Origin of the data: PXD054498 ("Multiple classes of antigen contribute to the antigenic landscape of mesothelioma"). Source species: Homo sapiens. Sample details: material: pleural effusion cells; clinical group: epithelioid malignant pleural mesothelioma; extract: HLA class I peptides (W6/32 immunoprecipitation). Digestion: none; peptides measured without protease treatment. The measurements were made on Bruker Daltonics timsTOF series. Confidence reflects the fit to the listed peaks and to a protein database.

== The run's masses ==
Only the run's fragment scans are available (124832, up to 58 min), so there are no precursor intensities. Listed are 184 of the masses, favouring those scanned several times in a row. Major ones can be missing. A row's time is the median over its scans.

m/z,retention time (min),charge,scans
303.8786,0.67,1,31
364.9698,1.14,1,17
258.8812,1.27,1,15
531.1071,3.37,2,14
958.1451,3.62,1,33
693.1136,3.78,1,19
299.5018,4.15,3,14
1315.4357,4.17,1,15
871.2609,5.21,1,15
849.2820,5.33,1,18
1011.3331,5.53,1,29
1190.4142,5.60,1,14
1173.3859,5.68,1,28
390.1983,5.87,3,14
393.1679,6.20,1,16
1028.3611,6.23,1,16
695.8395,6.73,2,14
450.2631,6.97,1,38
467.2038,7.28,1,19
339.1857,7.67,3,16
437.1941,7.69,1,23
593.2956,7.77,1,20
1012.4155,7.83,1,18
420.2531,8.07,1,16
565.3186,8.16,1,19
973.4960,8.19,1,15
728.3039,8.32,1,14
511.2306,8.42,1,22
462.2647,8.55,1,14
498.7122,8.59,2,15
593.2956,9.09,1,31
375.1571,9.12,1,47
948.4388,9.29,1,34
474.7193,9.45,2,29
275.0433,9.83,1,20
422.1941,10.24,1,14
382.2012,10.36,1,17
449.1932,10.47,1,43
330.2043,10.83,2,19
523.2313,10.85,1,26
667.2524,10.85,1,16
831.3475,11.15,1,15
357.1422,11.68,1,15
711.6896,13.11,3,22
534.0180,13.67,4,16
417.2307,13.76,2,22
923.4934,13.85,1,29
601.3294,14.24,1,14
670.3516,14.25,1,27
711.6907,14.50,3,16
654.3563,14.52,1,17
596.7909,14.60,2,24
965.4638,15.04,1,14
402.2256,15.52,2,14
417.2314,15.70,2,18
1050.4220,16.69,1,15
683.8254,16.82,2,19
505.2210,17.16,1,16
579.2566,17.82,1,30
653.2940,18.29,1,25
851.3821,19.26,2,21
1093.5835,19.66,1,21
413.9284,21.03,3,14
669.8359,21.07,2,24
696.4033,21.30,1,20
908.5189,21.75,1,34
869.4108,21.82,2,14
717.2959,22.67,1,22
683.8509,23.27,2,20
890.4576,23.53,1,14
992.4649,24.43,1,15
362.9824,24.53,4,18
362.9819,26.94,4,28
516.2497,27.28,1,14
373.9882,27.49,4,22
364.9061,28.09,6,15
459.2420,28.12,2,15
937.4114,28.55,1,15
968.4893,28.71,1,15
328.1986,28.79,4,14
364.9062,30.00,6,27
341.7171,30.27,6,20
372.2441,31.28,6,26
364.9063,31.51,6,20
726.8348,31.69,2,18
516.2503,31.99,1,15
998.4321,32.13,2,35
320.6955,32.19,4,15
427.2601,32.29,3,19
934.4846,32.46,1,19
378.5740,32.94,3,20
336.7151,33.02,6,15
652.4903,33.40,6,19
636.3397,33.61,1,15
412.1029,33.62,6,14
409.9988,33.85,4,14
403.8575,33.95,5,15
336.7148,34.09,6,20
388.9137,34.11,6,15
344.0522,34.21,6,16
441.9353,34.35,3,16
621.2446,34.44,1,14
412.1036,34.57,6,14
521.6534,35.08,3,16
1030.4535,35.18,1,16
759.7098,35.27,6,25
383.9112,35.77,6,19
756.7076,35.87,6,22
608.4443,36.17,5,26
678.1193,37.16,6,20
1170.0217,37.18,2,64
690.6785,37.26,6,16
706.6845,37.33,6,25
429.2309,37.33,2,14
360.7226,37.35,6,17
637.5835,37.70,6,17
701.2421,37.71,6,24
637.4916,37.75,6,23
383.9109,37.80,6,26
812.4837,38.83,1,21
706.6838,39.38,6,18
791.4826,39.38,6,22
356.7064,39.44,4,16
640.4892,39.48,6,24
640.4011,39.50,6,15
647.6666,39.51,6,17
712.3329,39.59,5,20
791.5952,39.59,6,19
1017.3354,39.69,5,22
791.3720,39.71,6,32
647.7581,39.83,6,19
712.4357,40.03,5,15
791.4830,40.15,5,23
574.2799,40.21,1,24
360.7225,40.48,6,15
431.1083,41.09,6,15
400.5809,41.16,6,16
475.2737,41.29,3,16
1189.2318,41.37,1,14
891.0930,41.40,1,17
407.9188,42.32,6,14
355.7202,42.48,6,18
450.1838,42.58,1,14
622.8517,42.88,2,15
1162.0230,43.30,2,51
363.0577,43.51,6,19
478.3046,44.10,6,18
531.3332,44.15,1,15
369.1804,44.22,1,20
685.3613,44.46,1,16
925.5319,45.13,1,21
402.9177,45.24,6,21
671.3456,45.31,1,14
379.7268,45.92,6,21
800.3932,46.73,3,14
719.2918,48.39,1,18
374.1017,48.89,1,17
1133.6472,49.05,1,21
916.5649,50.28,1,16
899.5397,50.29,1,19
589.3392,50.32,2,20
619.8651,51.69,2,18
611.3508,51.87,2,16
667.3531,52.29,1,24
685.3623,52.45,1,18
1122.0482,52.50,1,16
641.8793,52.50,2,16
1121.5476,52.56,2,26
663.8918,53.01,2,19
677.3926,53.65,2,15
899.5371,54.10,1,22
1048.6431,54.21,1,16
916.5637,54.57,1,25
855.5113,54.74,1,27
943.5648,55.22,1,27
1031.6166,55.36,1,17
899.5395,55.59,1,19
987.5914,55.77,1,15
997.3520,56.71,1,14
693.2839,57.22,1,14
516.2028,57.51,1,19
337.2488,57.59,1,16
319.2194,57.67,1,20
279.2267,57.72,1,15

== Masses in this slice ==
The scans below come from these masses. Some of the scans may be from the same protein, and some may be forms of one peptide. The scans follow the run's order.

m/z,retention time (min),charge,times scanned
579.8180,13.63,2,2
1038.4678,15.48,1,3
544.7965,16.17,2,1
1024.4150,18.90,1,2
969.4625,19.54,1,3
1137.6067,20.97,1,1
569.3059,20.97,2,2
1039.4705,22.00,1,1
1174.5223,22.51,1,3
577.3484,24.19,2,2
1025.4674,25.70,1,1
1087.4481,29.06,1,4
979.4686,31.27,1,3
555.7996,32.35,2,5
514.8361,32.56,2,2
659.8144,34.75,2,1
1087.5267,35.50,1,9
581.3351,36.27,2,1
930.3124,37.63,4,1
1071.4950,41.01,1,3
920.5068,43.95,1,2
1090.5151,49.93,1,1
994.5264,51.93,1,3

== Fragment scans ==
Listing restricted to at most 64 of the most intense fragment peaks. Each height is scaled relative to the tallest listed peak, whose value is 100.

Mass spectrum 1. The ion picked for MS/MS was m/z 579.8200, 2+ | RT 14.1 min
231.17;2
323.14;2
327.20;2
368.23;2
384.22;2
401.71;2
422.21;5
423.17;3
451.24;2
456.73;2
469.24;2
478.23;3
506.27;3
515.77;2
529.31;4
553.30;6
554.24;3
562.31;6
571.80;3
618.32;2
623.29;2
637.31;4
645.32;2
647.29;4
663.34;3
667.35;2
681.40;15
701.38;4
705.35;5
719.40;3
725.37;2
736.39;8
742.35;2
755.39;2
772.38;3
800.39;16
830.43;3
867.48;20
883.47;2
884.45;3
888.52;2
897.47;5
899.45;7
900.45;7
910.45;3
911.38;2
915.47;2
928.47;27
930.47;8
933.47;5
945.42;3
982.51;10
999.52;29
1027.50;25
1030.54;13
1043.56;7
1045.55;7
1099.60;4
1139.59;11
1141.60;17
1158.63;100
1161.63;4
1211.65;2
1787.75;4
Possible sequences:
- KYWKGQHVI (99%)
Matched peaks:
1158.63,precursor
928.47,b7
867.48,y7
681.40,y6
1030.54,y8
553.30,y5
422.21,internal-GQHV
663.34,b5
478.23,b3
910.45,b7-H2O
515.77,y8^2
231.17,y2
323.14,internal-GQH
451.24,internal-KGQH
368.23,y3

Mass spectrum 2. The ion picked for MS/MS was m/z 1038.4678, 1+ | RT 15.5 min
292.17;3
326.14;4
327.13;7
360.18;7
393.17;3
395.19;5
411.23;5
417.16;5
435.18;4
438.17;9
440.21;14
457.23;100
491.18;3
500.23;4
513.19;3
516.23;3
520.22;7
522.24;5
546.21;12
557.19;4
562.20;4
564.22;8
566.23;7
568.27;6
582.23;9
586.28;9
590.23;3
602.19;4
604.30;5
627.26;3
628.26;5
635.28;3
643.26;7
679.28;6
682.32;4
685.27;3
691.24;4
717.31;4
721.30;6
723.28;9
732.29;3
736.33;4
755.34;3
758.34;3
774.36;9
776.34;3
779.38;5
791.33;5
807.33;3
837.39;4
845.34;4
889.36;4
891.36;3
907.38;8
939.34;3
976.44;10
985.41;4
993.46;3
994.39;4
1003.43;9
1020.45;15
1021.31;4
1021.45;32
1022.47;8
Possible sequences:
- TYSTEPNNL (99%)
Matched peaks:
457.23,y4
1021.45,precursor-NH3
1020.45,precursor-H2O
440.21,y4-NH3
582.23,b5
774.36,y7
586.28,y5
564.22,b5-H2O
907.38,b8
360.18,y3
679.28,b6
568.27,y5-H2O
889.36,b8-H2O
326.14,internal-PNN
435.18,b4-H2O

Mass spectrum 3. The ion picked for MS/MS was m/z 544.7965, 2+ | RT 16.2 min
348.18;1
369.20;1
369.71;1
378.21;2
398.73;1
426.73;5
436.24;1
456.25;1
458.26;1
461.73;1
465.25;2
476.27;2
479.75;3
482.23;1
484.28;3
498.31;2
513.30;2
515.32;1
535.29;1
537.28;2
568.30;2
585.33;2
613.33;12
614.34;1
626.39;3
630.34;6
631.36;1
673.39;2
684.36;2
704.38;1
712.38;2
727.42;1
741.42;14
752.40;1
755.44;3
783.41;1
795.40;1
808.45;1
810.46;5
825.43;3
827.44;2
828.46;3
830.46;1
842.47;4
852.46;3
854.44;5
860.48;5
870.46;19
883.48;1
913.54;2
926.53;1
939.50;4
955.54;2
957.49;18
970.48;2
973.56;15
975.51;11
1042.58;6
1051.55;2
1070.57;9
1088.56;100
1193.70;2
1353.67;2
Possible sequences:
- DLRVEKESL (99%)
Matched peaks:
870.46,b7
957.49,b8
973.56,y8
741.42,b6
613.33,b5
860.48,y7
426.73,b7-H2O^2
939.50,b8-H2O
842.47,y7-H2O
852.46,b7-H2O
484.28,b4
955.54,y8-H2O
585.33,a5
498.31,internal-LRVE
476.27,y4
614.34,b5 M+1
458.26,y4-H2O
348.18,y3
704.38,y6

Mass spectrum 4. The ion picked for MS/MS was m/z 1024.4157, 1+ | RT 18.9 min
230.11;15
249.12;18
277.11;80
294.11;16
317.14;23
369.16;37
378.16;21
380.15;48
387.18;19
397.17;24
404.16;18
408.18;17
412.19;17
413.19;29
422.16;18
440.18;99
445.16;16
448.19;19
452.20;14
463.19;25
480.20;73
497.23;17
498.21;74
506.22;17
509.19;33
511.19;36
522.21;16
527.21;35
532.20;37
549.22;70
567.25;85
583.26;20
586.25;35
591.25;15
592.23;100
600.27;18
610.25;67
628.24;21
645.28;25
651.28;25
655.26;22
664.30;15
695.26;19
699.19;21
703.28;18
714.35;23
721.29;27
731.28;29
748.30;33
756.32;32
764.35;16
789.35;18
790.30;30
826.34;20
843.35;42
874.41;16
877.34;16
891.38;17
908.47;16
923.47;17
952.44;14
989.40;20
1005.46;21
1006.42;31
Possible sequences:
- FEYSTQSY (99%)
Matched peaks:
440.18,b3
567.25,y5-H2O
277.11,b2
498.21,y4
480.20,y4-H2O
610.25,b5-H2O
380.15,internal-EYS
843.35,b7
527.21,b4
509.19,b4-H2O
748.30,y6
756.32,b6
1006.42,precursor-H2O
731.28,y6-NH3
397.17,y3
317.14,internal-STQ
628.24,b5
826.34,b7-NH3
249.12,a2
600.27,a5
412.19,a3
877.34,y7
230.11,internal-TQ

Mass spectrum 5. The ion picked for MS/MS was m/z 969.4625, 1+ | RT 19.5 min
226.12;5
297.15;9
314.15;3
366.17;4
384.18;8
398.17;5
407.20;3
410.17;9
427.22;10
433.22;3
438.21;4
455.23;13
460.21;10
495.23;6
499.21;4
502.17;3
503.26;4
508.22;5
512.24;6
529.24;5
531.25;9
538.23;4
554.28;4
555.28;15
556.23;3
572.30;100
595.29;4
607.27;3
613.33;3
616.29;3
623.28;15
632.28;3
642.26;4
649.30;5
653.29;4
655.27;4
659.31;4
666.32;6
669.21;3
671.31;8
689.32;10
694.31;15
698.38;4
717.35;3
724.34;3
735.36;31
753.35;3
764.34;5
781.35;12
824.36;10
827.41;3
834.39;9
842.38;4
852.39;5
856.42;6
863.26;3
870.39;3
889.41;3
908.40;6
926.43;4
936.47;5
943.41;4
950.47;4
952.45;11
Possible sequences:
- YAYPQASAV (99%)
Matched peaks:
572.30,y6
735.36,y7
694.31,b6
623.28,b5
555.28,y6-NH3
781.35,b7
952.45,precursor-NH3
460.21,internal-AYPQ
297.15,internal-PQA
834.39,b8-H2O
384.18,internal-PQAS
495.23,b4
666.32,a6
852.39,b8
398.17,b3
226.12,internal-PQ
595.29,a5
554.28,y6-H2O
717.35,y7-H2O
753.35,a7

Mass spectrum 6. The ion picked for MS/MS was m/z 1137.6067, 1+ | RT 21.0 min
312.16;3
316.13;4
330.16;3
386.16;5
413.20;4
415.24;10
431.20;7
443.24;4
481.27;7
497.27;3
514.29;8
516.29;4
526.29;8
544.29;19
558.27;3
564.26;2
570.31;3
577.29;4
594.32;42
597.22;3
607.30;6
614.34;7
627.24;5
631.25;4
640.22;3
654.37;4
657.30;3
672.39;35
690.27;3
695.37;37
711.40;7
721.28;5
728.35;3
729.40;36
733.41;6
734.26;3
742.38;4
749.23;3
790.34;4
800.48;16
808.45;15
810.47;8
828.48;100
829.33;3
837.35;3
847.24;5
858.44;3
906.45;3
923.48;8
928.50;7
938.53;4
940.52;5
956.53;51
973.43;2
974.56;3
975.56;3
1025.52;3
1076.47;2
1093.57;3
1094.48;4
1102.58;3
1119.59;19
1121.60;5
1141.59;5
Possible sequences:
- LTDITKGVQY (99%)
Matched peaks:
828.48,b8
956.53,b9
594.32,y5
695.37,y6
729.40,b7
672.39,b6
544.29,b5
1119.59,precursor-H2O
800.48,a8
808.45,y7
923.48,y8
810.47,b8-H2O
526.29,b5-H2O
711.40,b7-H2O
443.24,b4
938.53,b9-H2O
577.29,y5-NH3
654.37,b6-H2O
516.29,a5
312.16,internal-TDI-H2O
330.16,internal-TDI
906.45,y8-NH3

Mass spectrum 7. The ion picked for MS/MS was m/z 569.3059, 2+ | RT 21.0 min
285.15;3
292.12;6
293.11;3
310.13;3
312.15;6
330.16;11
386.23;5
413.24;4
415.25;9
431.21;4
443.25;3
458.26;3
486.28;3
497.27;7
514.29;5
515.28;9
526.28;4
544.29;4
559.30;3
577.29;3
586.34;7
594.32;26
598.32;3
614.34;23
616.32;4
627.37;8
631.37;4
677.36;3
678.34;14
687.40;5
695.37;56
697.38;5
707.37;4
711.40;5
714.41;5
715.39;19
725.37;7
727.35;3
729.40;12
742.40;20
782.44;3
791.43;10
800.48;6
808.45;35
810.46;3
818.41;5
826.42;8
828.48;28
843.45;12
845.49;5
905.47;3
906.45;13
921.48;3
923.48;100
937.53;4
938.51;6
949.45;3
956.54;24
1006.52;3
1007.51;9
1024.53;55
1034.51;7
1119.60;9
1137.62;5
The same neutral mass as scan 6, at another charge and at about the same time. The peaks in common include that scan's b5, b7, b8, b9, y5, y6, y7 and y8.
Possible sequences:
- LTDITKGVQY (99%)
Matched peaks:
923.48,y8
695.37,y6
1024.53,y9
808.45,y7
828.48,b8
594.32,y5
956.54,b9
678.34,y6-NH3
906.45,y8-NH3
729.40,b7
330.16,b3
791.43,y7-NH3
1007.51,y9-NH3
415.25,a4
800.48,a8
938.51,b9-H2O
292.12,y2-H2O
312.15,b3-H2O
711.40,b7-H2O
1137.62,precursor
431.21,internal-TDIT
526.28,b5-H2O
544.29,b5
1006.52,y9-H2O
310.13,y2
677.36,y6-H2O
810.46,b8-H2O
293.11,y2-NH3
458.26,internal-DITK
577.29,y5-NH3
443.25,b4
285.15,internal-GVQ
905.47,y8-H2O

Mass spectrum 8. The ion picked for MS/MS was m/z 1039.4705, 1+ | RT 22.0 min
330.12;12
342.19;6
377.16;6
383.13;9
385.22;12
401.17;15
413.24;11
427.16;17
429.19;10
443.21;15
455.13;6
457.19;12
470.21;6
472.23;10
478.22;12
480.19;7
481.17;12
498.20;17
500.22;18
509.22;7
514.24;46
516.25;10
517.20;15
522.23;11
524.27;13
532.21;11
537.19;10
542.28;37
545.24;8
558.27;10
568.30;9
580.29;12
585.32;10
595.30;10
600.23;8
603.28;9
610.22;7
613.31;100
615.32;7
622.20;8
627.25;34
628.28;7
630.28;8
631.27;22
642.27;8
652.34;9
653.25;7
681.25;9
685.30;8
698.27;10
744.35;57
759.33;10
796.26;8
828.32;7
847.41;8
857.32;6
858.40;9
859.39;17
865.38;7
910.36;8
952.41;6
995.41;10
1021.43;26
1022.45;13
Possible sequences:
- IVEAEAMNY (99%)
Matched peaks:
613.31,b6
744.35,b7
542.28,b5
498.20,y4
427.16,y3
401.17,internal-EAEA
1022.45,precursor-NH3
524.27,b5-H2O
481.17,y4-NH3
413.24,b4
698.27,y6
585.32,a6
595.30,b6-H2O
429.19,internal-VEAE
681.25,y6-NH3
858.40,b8
480.19,y4-H2O
610.22,y5-NH3
342.19,b3

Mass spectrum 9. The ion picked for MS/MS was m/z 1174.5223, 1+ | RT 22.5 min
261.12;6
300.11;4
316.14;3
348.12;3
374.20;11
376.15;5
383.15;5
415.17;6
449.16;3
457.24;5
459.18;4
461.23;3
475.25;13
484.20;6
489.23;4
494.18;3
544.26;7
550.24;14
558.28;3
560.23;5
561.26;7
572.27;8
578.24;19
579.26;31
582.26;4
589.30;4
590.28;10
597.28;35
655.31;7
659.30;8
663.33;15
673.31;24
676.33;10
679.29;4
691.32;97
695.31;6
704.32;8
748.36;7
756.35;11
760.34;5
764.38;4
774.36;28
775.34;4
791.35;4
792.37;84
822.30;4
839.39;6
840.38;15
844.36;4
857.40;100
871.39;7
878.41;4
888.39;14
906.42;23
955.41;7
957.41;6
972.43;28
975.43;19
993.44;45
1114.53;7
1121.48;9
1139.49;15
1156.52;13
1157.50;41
Possible sequences:
- TTDPYLTNSY (99%)
Matched peaks:
857.40,y7
691.32,b6
792.37,b7
993.44,b9
1157.50,precursor-NH3
597.28,y5
579.26,y5-H2O
774.36,b7-H2O
972.43,y8
673.31,b6-H2O
906.42,b8
975.43,b9-H2O
578.24,b5
840.38,y7-NH3
663.33,a6
888.39,b8-H2O
550.24,a5
1156.52,precursor-H2O
475.25,internal-PYLT
374.20,internal-PYL
676.33,internal-PYLTNS
955.41,y8-NH3
261.12,internal-PY
839.39,y7-H2O
484.20,y4
415.17,b4
760.34,y6
383.15,y3
376.15,internal-DPY
560.23,b5-H2O
489.23,internal-DPYL
589.30,internal-PYLTN
878.41,a8
764.38,a7

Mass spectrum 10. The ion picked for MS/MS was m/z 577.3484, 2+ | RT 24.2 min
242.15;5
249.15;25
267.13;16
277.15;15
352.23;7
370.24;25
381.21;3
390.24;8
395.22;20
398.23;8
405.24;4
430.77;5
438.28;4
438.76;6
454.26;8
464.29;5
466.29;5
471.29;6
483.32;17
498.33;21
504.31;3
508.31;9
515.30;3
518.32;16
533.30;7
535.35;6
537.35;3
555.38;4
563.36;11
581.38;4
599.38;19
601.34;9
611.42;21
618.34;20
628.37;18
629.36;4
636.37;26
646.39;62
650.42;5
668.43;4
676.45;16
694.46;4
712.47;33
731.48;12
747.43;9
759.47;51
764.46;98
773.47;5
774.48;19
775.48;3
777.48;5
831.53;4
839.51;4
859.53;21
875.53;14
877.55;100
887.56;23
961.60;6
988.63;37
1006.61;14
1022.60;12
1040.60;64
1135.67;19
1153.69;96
Possible sequences:
- IYIKQIKTF (99%)
Matched peaks:
877.55,y7
764.46,y6
1153.69,precursor
1040.60,y8
646.39,b5
759.47,b6
988.63,b8
636.37,y5
249.15,a2
370.24,internal-IKQ
887.56,b7
498.33,internal-KQIK
859.53,y7-H2O
395.22,y3
628.37,b5-H2O
483.32,internal-IKQI
267.13,y2
518.32,b4
277.15,b2
731.48,a6
1022.60,y8-H2O
747.43,y6-NH3
508.31,y4
390.24,b3
533.30,internal-YIKQ
471.29,internal-QIKT
242.15,internal-QI
430.77,y7-NH3^2
405.24,internal-YIK
629.36,b5-NH3

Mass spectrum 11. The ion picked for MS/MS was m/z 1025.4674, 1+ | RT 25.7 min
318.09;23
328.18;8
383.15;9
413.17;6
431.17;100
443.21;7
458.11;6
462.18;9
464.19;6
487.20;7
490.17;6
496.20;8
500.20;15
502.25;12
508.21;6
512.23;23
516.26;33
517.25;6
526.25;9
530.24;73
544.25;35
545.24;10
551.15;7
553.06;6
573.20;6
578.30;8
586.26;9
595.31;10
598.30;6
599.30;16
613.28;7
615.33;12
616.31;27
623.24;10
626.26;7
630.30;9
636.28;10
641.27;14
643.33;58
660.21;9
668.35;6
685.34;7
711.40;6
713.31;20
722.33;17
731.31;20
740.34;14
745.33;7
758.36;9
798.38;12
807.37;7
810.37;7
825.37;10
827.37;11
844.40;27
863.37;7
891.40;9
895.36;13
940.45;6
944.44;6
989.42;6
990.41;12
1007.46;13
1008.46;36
Possible sequences:
- ISDDLVNSY (99%)
Matched peaks:
431.17,b4
643.33,b6
1008.46,precursor-NH3
544.25,b5
516.26,a5
844.40,b8
318.09,internal-SDD
740.34,b7-NH3
1007.46,precursor-H2O
895.36,y8-NH3
615.33,a6
827.37,b8-NH3
595.31,y5
825.37,y7
526.25,b5-H2O
383.15,y3
578.30,y5-NH3
328.18,internal-DLV
443.21,internal-DDLV
807.37,y7-H2O
413.17,b4-H2O

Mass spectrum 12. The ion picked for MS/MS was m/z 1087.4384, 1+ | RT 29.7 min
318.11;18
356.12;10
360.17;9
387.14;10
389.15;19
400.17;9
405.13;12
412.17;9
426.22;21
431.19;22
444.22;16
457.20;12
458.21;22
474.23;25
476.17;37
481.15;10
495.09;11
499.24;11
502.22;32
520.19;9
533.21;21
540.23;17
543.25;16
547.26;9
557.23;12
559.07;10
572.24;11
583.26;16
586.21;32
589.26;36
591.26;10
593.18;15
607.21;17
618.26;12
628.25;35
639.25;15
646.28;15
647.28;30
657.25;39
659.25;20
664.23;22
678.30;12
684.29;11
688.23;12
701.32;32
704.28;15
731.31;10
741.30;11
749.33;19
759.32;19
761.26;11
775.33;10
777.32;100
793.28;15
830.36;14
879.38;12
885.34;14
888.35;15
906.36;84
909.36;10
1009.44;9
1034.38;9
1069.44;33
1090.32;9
Possible sequences:
- MADIASGMEY (99%)
Matched peaks:
777.32,b8
906.36,b9
657.25,y6
589.26,b6
1069.44,precursor-H2O
586.21,y5
502.22,b5
474.23,a5
431.19,b4
749.33,a8
759.32,b8-H2O
318.11,b3
888.35,b9-H2O
646.28,b7
639.25,y6-H2O
885.34,y8
405.13,internal-SGME

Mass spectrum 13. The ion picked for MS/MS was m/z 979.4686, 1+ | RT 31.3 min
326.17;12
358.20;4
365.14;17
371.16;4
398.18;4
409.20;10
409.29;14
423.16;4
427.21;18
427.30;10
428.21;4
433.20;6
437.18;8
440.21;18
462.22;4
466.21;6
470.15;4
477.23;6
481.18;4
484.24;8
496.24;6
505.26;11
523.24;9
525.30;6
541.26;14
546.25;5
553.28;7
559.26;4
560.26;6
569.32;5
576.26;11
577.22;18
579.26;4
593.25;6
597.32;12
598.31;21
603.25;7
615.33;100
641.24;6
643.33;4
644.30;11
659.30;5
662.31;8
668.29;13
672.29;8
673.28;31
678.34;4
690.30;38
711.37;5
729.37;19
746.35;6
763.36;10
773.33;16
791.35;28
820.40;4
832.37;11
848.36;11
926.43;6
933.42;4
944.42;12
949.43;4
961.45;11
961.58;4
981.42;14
Possible sequences:
- SYNPDLTGL (99%)
Matched peaks:
615.33,y6
690.30,b6
673.28,b6-NH3
791.35,b7
729.37,y7
440.21,internal-NPDL
577.22,b5
427.21,internal-PDLT
365.14,b3
773.33,b7-H2O
326.17,internal-PDL
597.32,y6-H2O
848.36,b8
961.45,precursor-H2O
763.36,a7
672.29,b6-H2O
484.24,internal-PDLTG
662.31,a6
711.37,y7-H2O

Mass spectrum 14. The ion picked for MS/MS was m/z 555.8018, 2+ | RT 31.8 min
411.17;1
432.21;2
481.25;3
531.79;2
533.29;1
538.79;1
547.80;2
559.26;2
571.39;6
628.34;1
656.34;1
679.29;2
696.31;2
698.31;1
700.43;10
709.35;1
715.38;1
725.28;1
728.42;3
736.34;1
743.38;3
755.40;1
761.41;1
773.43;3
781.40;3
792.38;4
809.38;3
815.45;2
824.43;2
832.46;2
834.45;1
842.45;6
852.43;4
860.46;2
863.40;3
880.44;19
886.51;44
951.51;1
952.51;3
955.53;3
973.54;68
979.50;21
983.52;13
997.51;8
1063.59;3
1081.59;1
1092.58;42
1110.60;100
Possible sequences:
- HSWERLAVL (99%)
Matched peaks:
1110.60,precursor
973.54,y8
886.51,y7
979.50,b8
880.44,b7
700.43,y6
571.39,y5
792.38,b6-NH3
852.43,a7
955.53,y8-H2O
781.40,a6
481.25,b8-H2O^2
863.40,b7-NH3
809.38,b6
559.26,internal-SWER
679.29,b5-NH3
696.31,b5
432.21,b7-NH3^2
411.17,b3
951.51,a8

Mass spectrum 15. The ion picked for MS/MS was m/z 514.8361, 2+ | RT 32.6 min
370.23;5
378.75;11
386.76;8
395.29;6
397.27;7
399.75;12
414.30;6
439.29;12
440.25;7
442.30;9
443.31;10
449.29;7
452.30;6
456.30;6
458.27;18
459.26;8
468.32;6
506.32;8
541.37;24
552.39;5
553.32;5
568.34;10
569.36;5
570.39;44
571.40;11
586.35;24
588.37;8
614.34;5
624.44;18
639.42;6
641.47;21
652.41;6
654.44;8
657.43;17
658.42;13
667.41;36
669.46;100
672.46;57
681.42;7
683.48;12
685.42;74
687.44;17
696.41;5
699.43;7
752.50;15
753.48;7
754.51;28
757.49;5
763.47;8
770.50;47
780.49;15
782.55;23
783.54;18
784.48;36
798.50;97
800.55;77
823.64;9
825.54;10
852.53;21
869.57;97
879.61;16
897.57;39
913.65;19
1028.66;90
Possible sequences:
- DLKTKVLVL (99%)
Matched peaks:
869.57,a8
798.50,b7
1028.66,precursor
800.55,y7
685.42,b6
672.46,y6
770.50,a7
897.57,b8
667.41,b6-H2O
586.35,b5
782.55,y7-H2O
913.65,y8
783.54,y7-NH3
458.27,b4
657.43,a6
780.49,b7-H2O
399.75,b7^2
571.40,y5
568.34,b5-H2O
443.31,y4
442.30,internal-TKVL
506.32,precursor-NH3^2
654.44,y6-H2O
459.26,b4 M+1
449.29,b8^2
440.25,b4-H2O

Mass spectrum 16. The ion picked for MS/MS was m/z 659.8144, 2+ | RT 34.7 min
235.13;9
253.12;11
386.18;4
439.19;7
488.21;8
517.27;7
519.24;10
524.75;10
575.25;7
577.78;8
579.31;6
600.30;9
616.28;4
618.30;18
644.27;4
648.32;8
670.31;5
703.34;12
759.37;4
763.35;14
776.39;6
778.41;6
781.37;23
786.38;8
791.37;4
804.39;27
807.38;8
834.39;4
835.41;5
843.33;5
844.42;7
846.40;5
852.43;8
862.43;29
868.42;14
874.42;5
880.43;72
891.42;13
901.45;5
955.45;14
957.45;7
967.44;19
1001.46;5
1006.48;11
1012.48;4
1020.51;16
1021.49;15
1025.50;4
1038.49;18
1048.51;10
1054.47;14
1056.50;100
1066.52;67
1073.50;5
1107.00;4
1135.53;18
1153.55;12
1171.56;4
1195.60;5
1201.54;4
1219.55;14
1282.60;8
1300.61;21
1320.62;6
Possible sequences:
- VYTSKSDVWSF (99%)
Matched peaks:
1056.50,y9
880.43,b8
1066.52,b9
862.43,b8-H2O
781.37,b7
1038.49,y9-H2O
1135.53,b10-H2O
763.35,b7-H2O
955.45,y8
868.42,y7
1219.55,y10
1153.55,b10
253.12,y2
1048.51,b9-H2O
524.75,b9-H2O^2
488.21,internal-SDVW
852.43,a8
648.32,b6-H2O
439.19,y3
579.31,b5
1201.54,y10-H2O

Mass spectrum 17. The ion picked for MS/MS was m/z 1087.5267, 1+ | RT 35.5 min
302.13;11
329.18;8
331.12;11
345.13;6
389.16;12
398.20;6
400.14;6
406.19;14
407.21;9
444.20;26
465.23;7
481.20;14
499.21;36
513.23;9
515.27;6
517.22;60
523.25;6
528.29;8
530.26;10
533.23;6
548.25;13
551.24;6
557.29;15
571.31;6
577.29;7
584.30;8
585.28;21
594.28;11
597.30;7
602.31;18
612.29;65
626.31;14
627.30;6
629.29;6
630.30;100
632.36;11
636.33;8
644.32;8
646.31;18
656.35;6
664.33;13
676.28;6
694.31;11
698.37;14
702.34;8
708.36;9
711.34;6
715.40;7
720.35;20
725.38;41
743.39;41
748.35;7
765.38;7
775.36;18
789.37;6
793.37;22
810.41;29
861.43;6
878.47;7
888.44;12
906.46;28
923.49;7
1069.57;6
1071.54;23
Possible sequences:
- SVDSQILYY (99%)
Matched peaks:
630.30,b6
612.29,b6-H2O
517.22,b5
725.38,b7-H2O
743.39,b7
499.21,b5-H2O
906.46,b8
444.20,internal-DSQI
602.31,a6
888.44,b8-H2O
389.16,b4
331.12,internal-DSQ
302.13,b3
329.18,internal-SQI
715.40,a7
345.13,y2
571.31,y4

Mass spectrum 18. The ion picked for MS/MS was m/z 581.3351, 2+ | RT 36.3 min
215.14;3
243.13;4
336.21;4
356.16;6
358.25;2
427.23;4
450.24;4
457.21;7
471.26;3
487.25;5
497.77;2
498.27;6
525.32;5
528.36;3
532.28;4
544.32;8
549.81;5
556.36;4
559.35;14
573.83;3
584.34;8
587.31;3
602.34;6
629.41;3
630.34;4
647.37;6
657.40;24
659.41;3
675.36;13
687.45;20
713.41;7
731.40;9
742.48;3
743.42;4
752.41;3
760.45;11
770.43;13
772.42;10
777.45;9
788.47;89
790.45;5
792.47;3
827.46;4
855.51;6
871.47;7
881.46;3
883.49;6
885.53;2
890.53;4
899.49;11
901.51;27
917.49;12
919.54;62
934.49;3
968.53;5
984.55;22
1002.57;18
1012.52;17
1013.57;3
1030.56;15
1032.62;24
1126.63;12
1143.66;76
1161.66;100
Possible sequences:
- ELMTKKWLL (99%)
Matched peaks:
1161.66,precursor
788.47,y6
919.54,y7
901.51,y7-H2O
1032.62,y8
687.45,y5
1002.57,a8
1012.52,b8-H2O
1030.56,b8
559.35,y4
917.49,b7
899.49,b7-H2O
731.40,b6
544.32,internal-TKKW
713.41,b6-H2O
457.21,b4-H2O
356.16,b3-H2O
450.24,b7-H2O^2
556.36,internal-KKWL
243.13,b2
1013.57,b8-NH3
215.14,a2

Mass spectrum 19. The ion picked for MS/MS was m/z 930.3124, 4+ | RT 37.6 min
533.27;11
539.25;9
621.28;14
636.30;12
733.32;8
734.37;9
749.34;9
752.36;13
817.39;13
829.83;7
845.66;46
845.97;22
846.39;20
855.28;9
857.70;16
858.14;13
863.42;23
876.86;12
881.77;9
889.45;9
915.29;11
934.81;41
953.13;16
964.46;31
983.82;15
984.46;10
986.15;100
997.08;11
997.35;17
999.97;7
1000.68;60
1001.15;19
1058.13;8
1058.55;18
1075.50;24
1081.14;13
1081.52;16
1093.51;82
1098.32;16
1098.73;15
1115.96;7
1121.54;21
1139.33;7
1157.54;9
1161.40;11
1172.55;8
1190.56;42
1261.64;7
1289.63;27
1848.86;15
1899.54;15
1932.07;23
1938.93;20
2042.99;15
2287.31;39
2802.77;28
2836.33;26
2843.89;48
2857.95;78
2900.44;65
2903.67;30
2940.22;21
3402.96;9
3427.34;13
Possible sequences: no reliable match

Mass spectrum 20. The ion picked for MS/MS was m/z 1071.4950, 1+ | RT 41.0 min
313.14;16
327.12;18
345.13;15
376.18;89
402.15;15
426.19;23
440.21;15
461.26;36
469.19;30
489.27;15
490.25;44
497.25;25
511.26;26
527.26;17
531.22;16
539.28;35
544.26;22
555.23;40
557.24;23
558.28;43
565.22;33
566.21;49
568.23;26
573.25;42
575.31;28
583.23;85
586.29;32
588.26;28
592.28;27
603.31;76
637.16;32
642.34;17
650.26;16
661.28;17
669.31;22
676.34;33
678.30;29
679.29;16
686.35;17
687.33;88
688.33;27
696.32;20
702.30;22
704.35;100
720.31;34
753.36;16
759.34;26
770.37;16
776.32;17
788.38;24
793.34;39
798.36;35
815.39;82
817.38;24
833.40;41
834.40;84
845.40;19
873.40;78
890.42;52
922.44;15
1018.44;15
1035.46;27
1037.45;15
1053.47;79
Possible sequences:
- FLDLNTEGY (99%)
Matched peaks:
704.35,b6
376.18,b3
687.33,b6-NH3
583.23,y5
815.39,b7-H2O
1053.47,precursor-H2O
873.40,b8-NH3
603.31,b5
890.42,b8
566.21,y5-NH3
833.40,b7
793.34,y7-H2O
565.22,y5-H2O
586.29,b5-NH3
469.19,y4
678.30,y6-H2O
575.31,a5
688.33,b6-NH3 M+1
696.32,y6
686.35,b6-H2O
679.29,y6-NH3
489.27,b4
402.15,internal-NTEG

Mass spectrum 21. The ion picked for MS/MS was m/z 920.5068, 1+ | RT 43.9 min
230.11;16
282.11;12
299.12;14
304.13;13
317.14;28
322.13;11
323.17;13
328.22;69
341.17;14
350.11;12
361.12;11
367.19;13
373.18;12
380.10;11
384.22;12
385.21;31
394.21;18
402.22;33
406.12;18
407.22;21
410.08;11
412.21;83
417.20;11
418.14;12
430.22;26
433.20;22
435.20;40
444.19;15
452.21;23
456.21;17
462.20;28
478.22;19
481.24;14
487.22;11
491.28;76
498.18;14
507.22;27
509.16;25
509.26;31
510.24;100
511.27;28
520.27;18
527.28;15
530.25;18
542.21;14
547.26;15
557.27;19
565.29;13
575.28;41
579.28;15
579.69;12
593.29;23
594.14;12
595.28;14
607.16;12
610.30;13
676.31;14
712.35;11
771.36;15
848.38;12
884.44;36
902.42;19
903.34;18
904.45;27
Possible sequences:
- SAASLYPVL (99%)
Matched peaks:
412.21,b5-H2O
491.28,y4
328.22,y3
575.28,b6-H2O
317.14,b4
430.22,b5
593.29,b6
230.11,b3
299.12,b4-H2O
565.29,a6

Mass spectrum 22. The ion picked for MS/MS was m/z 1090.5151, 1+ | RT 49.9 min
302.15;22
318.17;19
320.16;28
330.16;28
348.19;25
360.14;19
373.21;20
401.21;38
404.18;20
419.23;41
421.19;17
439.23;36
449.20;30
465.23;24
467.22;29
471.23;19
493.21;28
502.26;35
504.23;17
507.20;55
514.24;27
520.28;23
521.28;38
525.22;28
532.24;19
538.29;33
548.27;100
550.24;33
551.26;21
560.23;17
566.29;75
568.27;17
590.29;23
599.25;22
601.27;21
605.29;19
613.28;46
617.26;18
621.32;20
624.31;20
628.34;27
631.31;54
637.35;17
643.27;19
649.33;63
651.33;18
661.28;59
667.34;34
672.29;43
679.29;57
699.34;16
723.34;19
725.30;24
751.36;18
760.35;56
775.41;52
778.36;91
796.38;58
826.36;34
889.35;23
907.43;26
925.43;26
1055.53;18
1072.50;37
Possible sequences:
- VFTAFTEEF (90%)
Matched peaks:
548.27,b5-H2O
778.36,b7-H2O
566.29,b5
649.33,b6-H2O
796.38,b7
507.20,y4-H2O
672.29,y5
419.23,b4
401.21,b4-H2O
1072.50,precursor-H2O
826.36,y7-H2O
667.34,b6
449.20,internal-AFTE
467.22,internal-FTAF
525.22,y4
320.16,internal-FTA
925.43,b8
907.43,b8-H2O
348.19,b3
725.30,y6-H2O
302.15,internal-FTA-H2O
360.14,internal-TEE

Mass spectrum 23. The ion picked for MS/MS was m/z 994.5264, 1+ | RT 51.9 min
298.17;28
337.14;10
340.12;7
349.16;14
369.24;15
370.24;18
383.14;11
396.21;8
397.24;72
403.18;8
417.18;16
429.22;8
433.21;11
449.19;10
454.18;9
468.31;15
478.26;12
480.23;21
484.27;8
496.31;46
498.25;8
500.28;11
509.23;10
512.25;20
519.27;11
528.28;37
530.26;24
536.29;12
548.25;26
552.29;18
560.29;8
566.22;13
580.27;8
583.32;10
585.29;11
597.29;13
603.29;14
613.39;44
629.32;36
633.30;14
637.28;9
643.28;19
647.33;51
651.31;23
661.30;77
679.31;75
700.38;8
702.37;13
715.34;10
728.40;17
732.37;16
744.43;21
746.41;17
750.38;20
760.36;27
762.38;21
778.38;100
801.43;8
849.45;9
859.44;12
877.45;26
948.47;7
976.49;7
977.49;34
Possible sequences:
- SYMPSLVVV (99%)
Matched peaks:
778.38,b7
661.30,b6-H2O
679.31,b6
397.24,internal-PSLV
496.31,internal-PSLVV
613.39,y6
977.49,precursor-NH3
298.17,internal-PSL
760.36,b7-H2O
877.45,b8
651.31,a6
744.43,y7
750.38,a7
566.22,b5
859.44,b8-H2O
849.45,a8

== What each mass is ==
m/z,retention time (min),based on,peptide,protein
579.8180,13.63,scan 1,KYWKGQHVI,KAT8
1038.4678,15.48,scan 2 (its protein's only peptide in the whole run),TYSTEPNNL,RPL28 (rests on one peptide)
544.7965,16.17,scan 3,DLRVEKESL,FKBP15
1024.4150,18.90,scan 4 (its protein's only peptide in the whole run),FEYSTQSY,ELP3 (rests on one peptide)
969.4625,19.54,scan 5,YAYPQASAV,FKBP15
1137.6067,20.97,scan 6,LTDITKGVQY,EEF2
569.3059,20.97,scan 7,LTDITKGVQY,EEF2
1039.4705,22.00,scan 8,IVEAEAMNY,NPM1
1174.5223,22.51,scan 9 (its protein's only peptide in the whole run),TTDPYLTNSY,CHST15 (rests on one peptide)
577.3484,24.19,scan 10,IYIKQIKTF,RBL2
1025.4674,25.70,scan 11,ISDDLVNSY,RBL2
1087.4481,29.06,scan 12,MADIASGMEY,AXL
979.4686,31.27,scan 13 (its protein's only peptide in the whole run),SYNPDLTGL,CBLB (rests on one peptide)
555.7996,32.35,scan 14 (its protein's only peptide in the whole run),HSWERLAVL,CFD (rests on one peptide)
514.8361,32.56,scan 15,DLKTKVLVL,EXOC3
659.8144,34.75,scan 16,VYTSKSDVWSF,AXL
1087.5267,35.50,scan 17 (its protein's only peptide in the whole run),SVDSQILYY,PIGS (rests on one peptide)
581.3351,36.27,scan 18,ELMTKKWLL,EXOC3
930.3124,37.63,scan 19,no label,-
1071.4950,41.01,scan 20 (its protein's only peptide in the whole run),FLDLNTEGY,LRRK2 (rests on one peptide)
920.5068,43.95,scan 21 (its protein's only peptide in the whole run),SAASLYPVL,PIGS (rests on one peptide)
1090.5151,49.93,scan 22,VFTAFTEEF,UBE3C
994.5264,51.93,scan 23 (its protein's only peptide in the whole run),SYMPSLVVV,HERC2 (rests on one peptide)

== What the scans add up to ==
- Scans 3 and 5: 2 peptides of FK506-binding protein 15 (FKBP15, Q5T1M5). These scans cover residues 469-477 and 731-739 of its 1219 residues.
- Scans 10 and 11: 2 peptides of Retinoblastoma-like protein 2 (RBL2, Q08999). These scans cover residues 218-226 and 1012-1020 of its 1139 residues.
- Scans 12 and 16: 2 peptides of Tyrosine-protein kinase receptor UFO (AXL, P30530). These scans cover residues 653-662 and 725-735 of its 894 residues.
- Scans 15 and 18: 2 peptides of Exocyst complex component 3 (EXOC3, O60645). These scans cover residues 445-453 and 556-564 of its 745 residues.
- Scans 17 and 21: 2 peptides of GPI-anchor transamidase component PIGS (PIGS, Q96S52). These scans cover residues 269-277 and 314-322 of its 555 residues.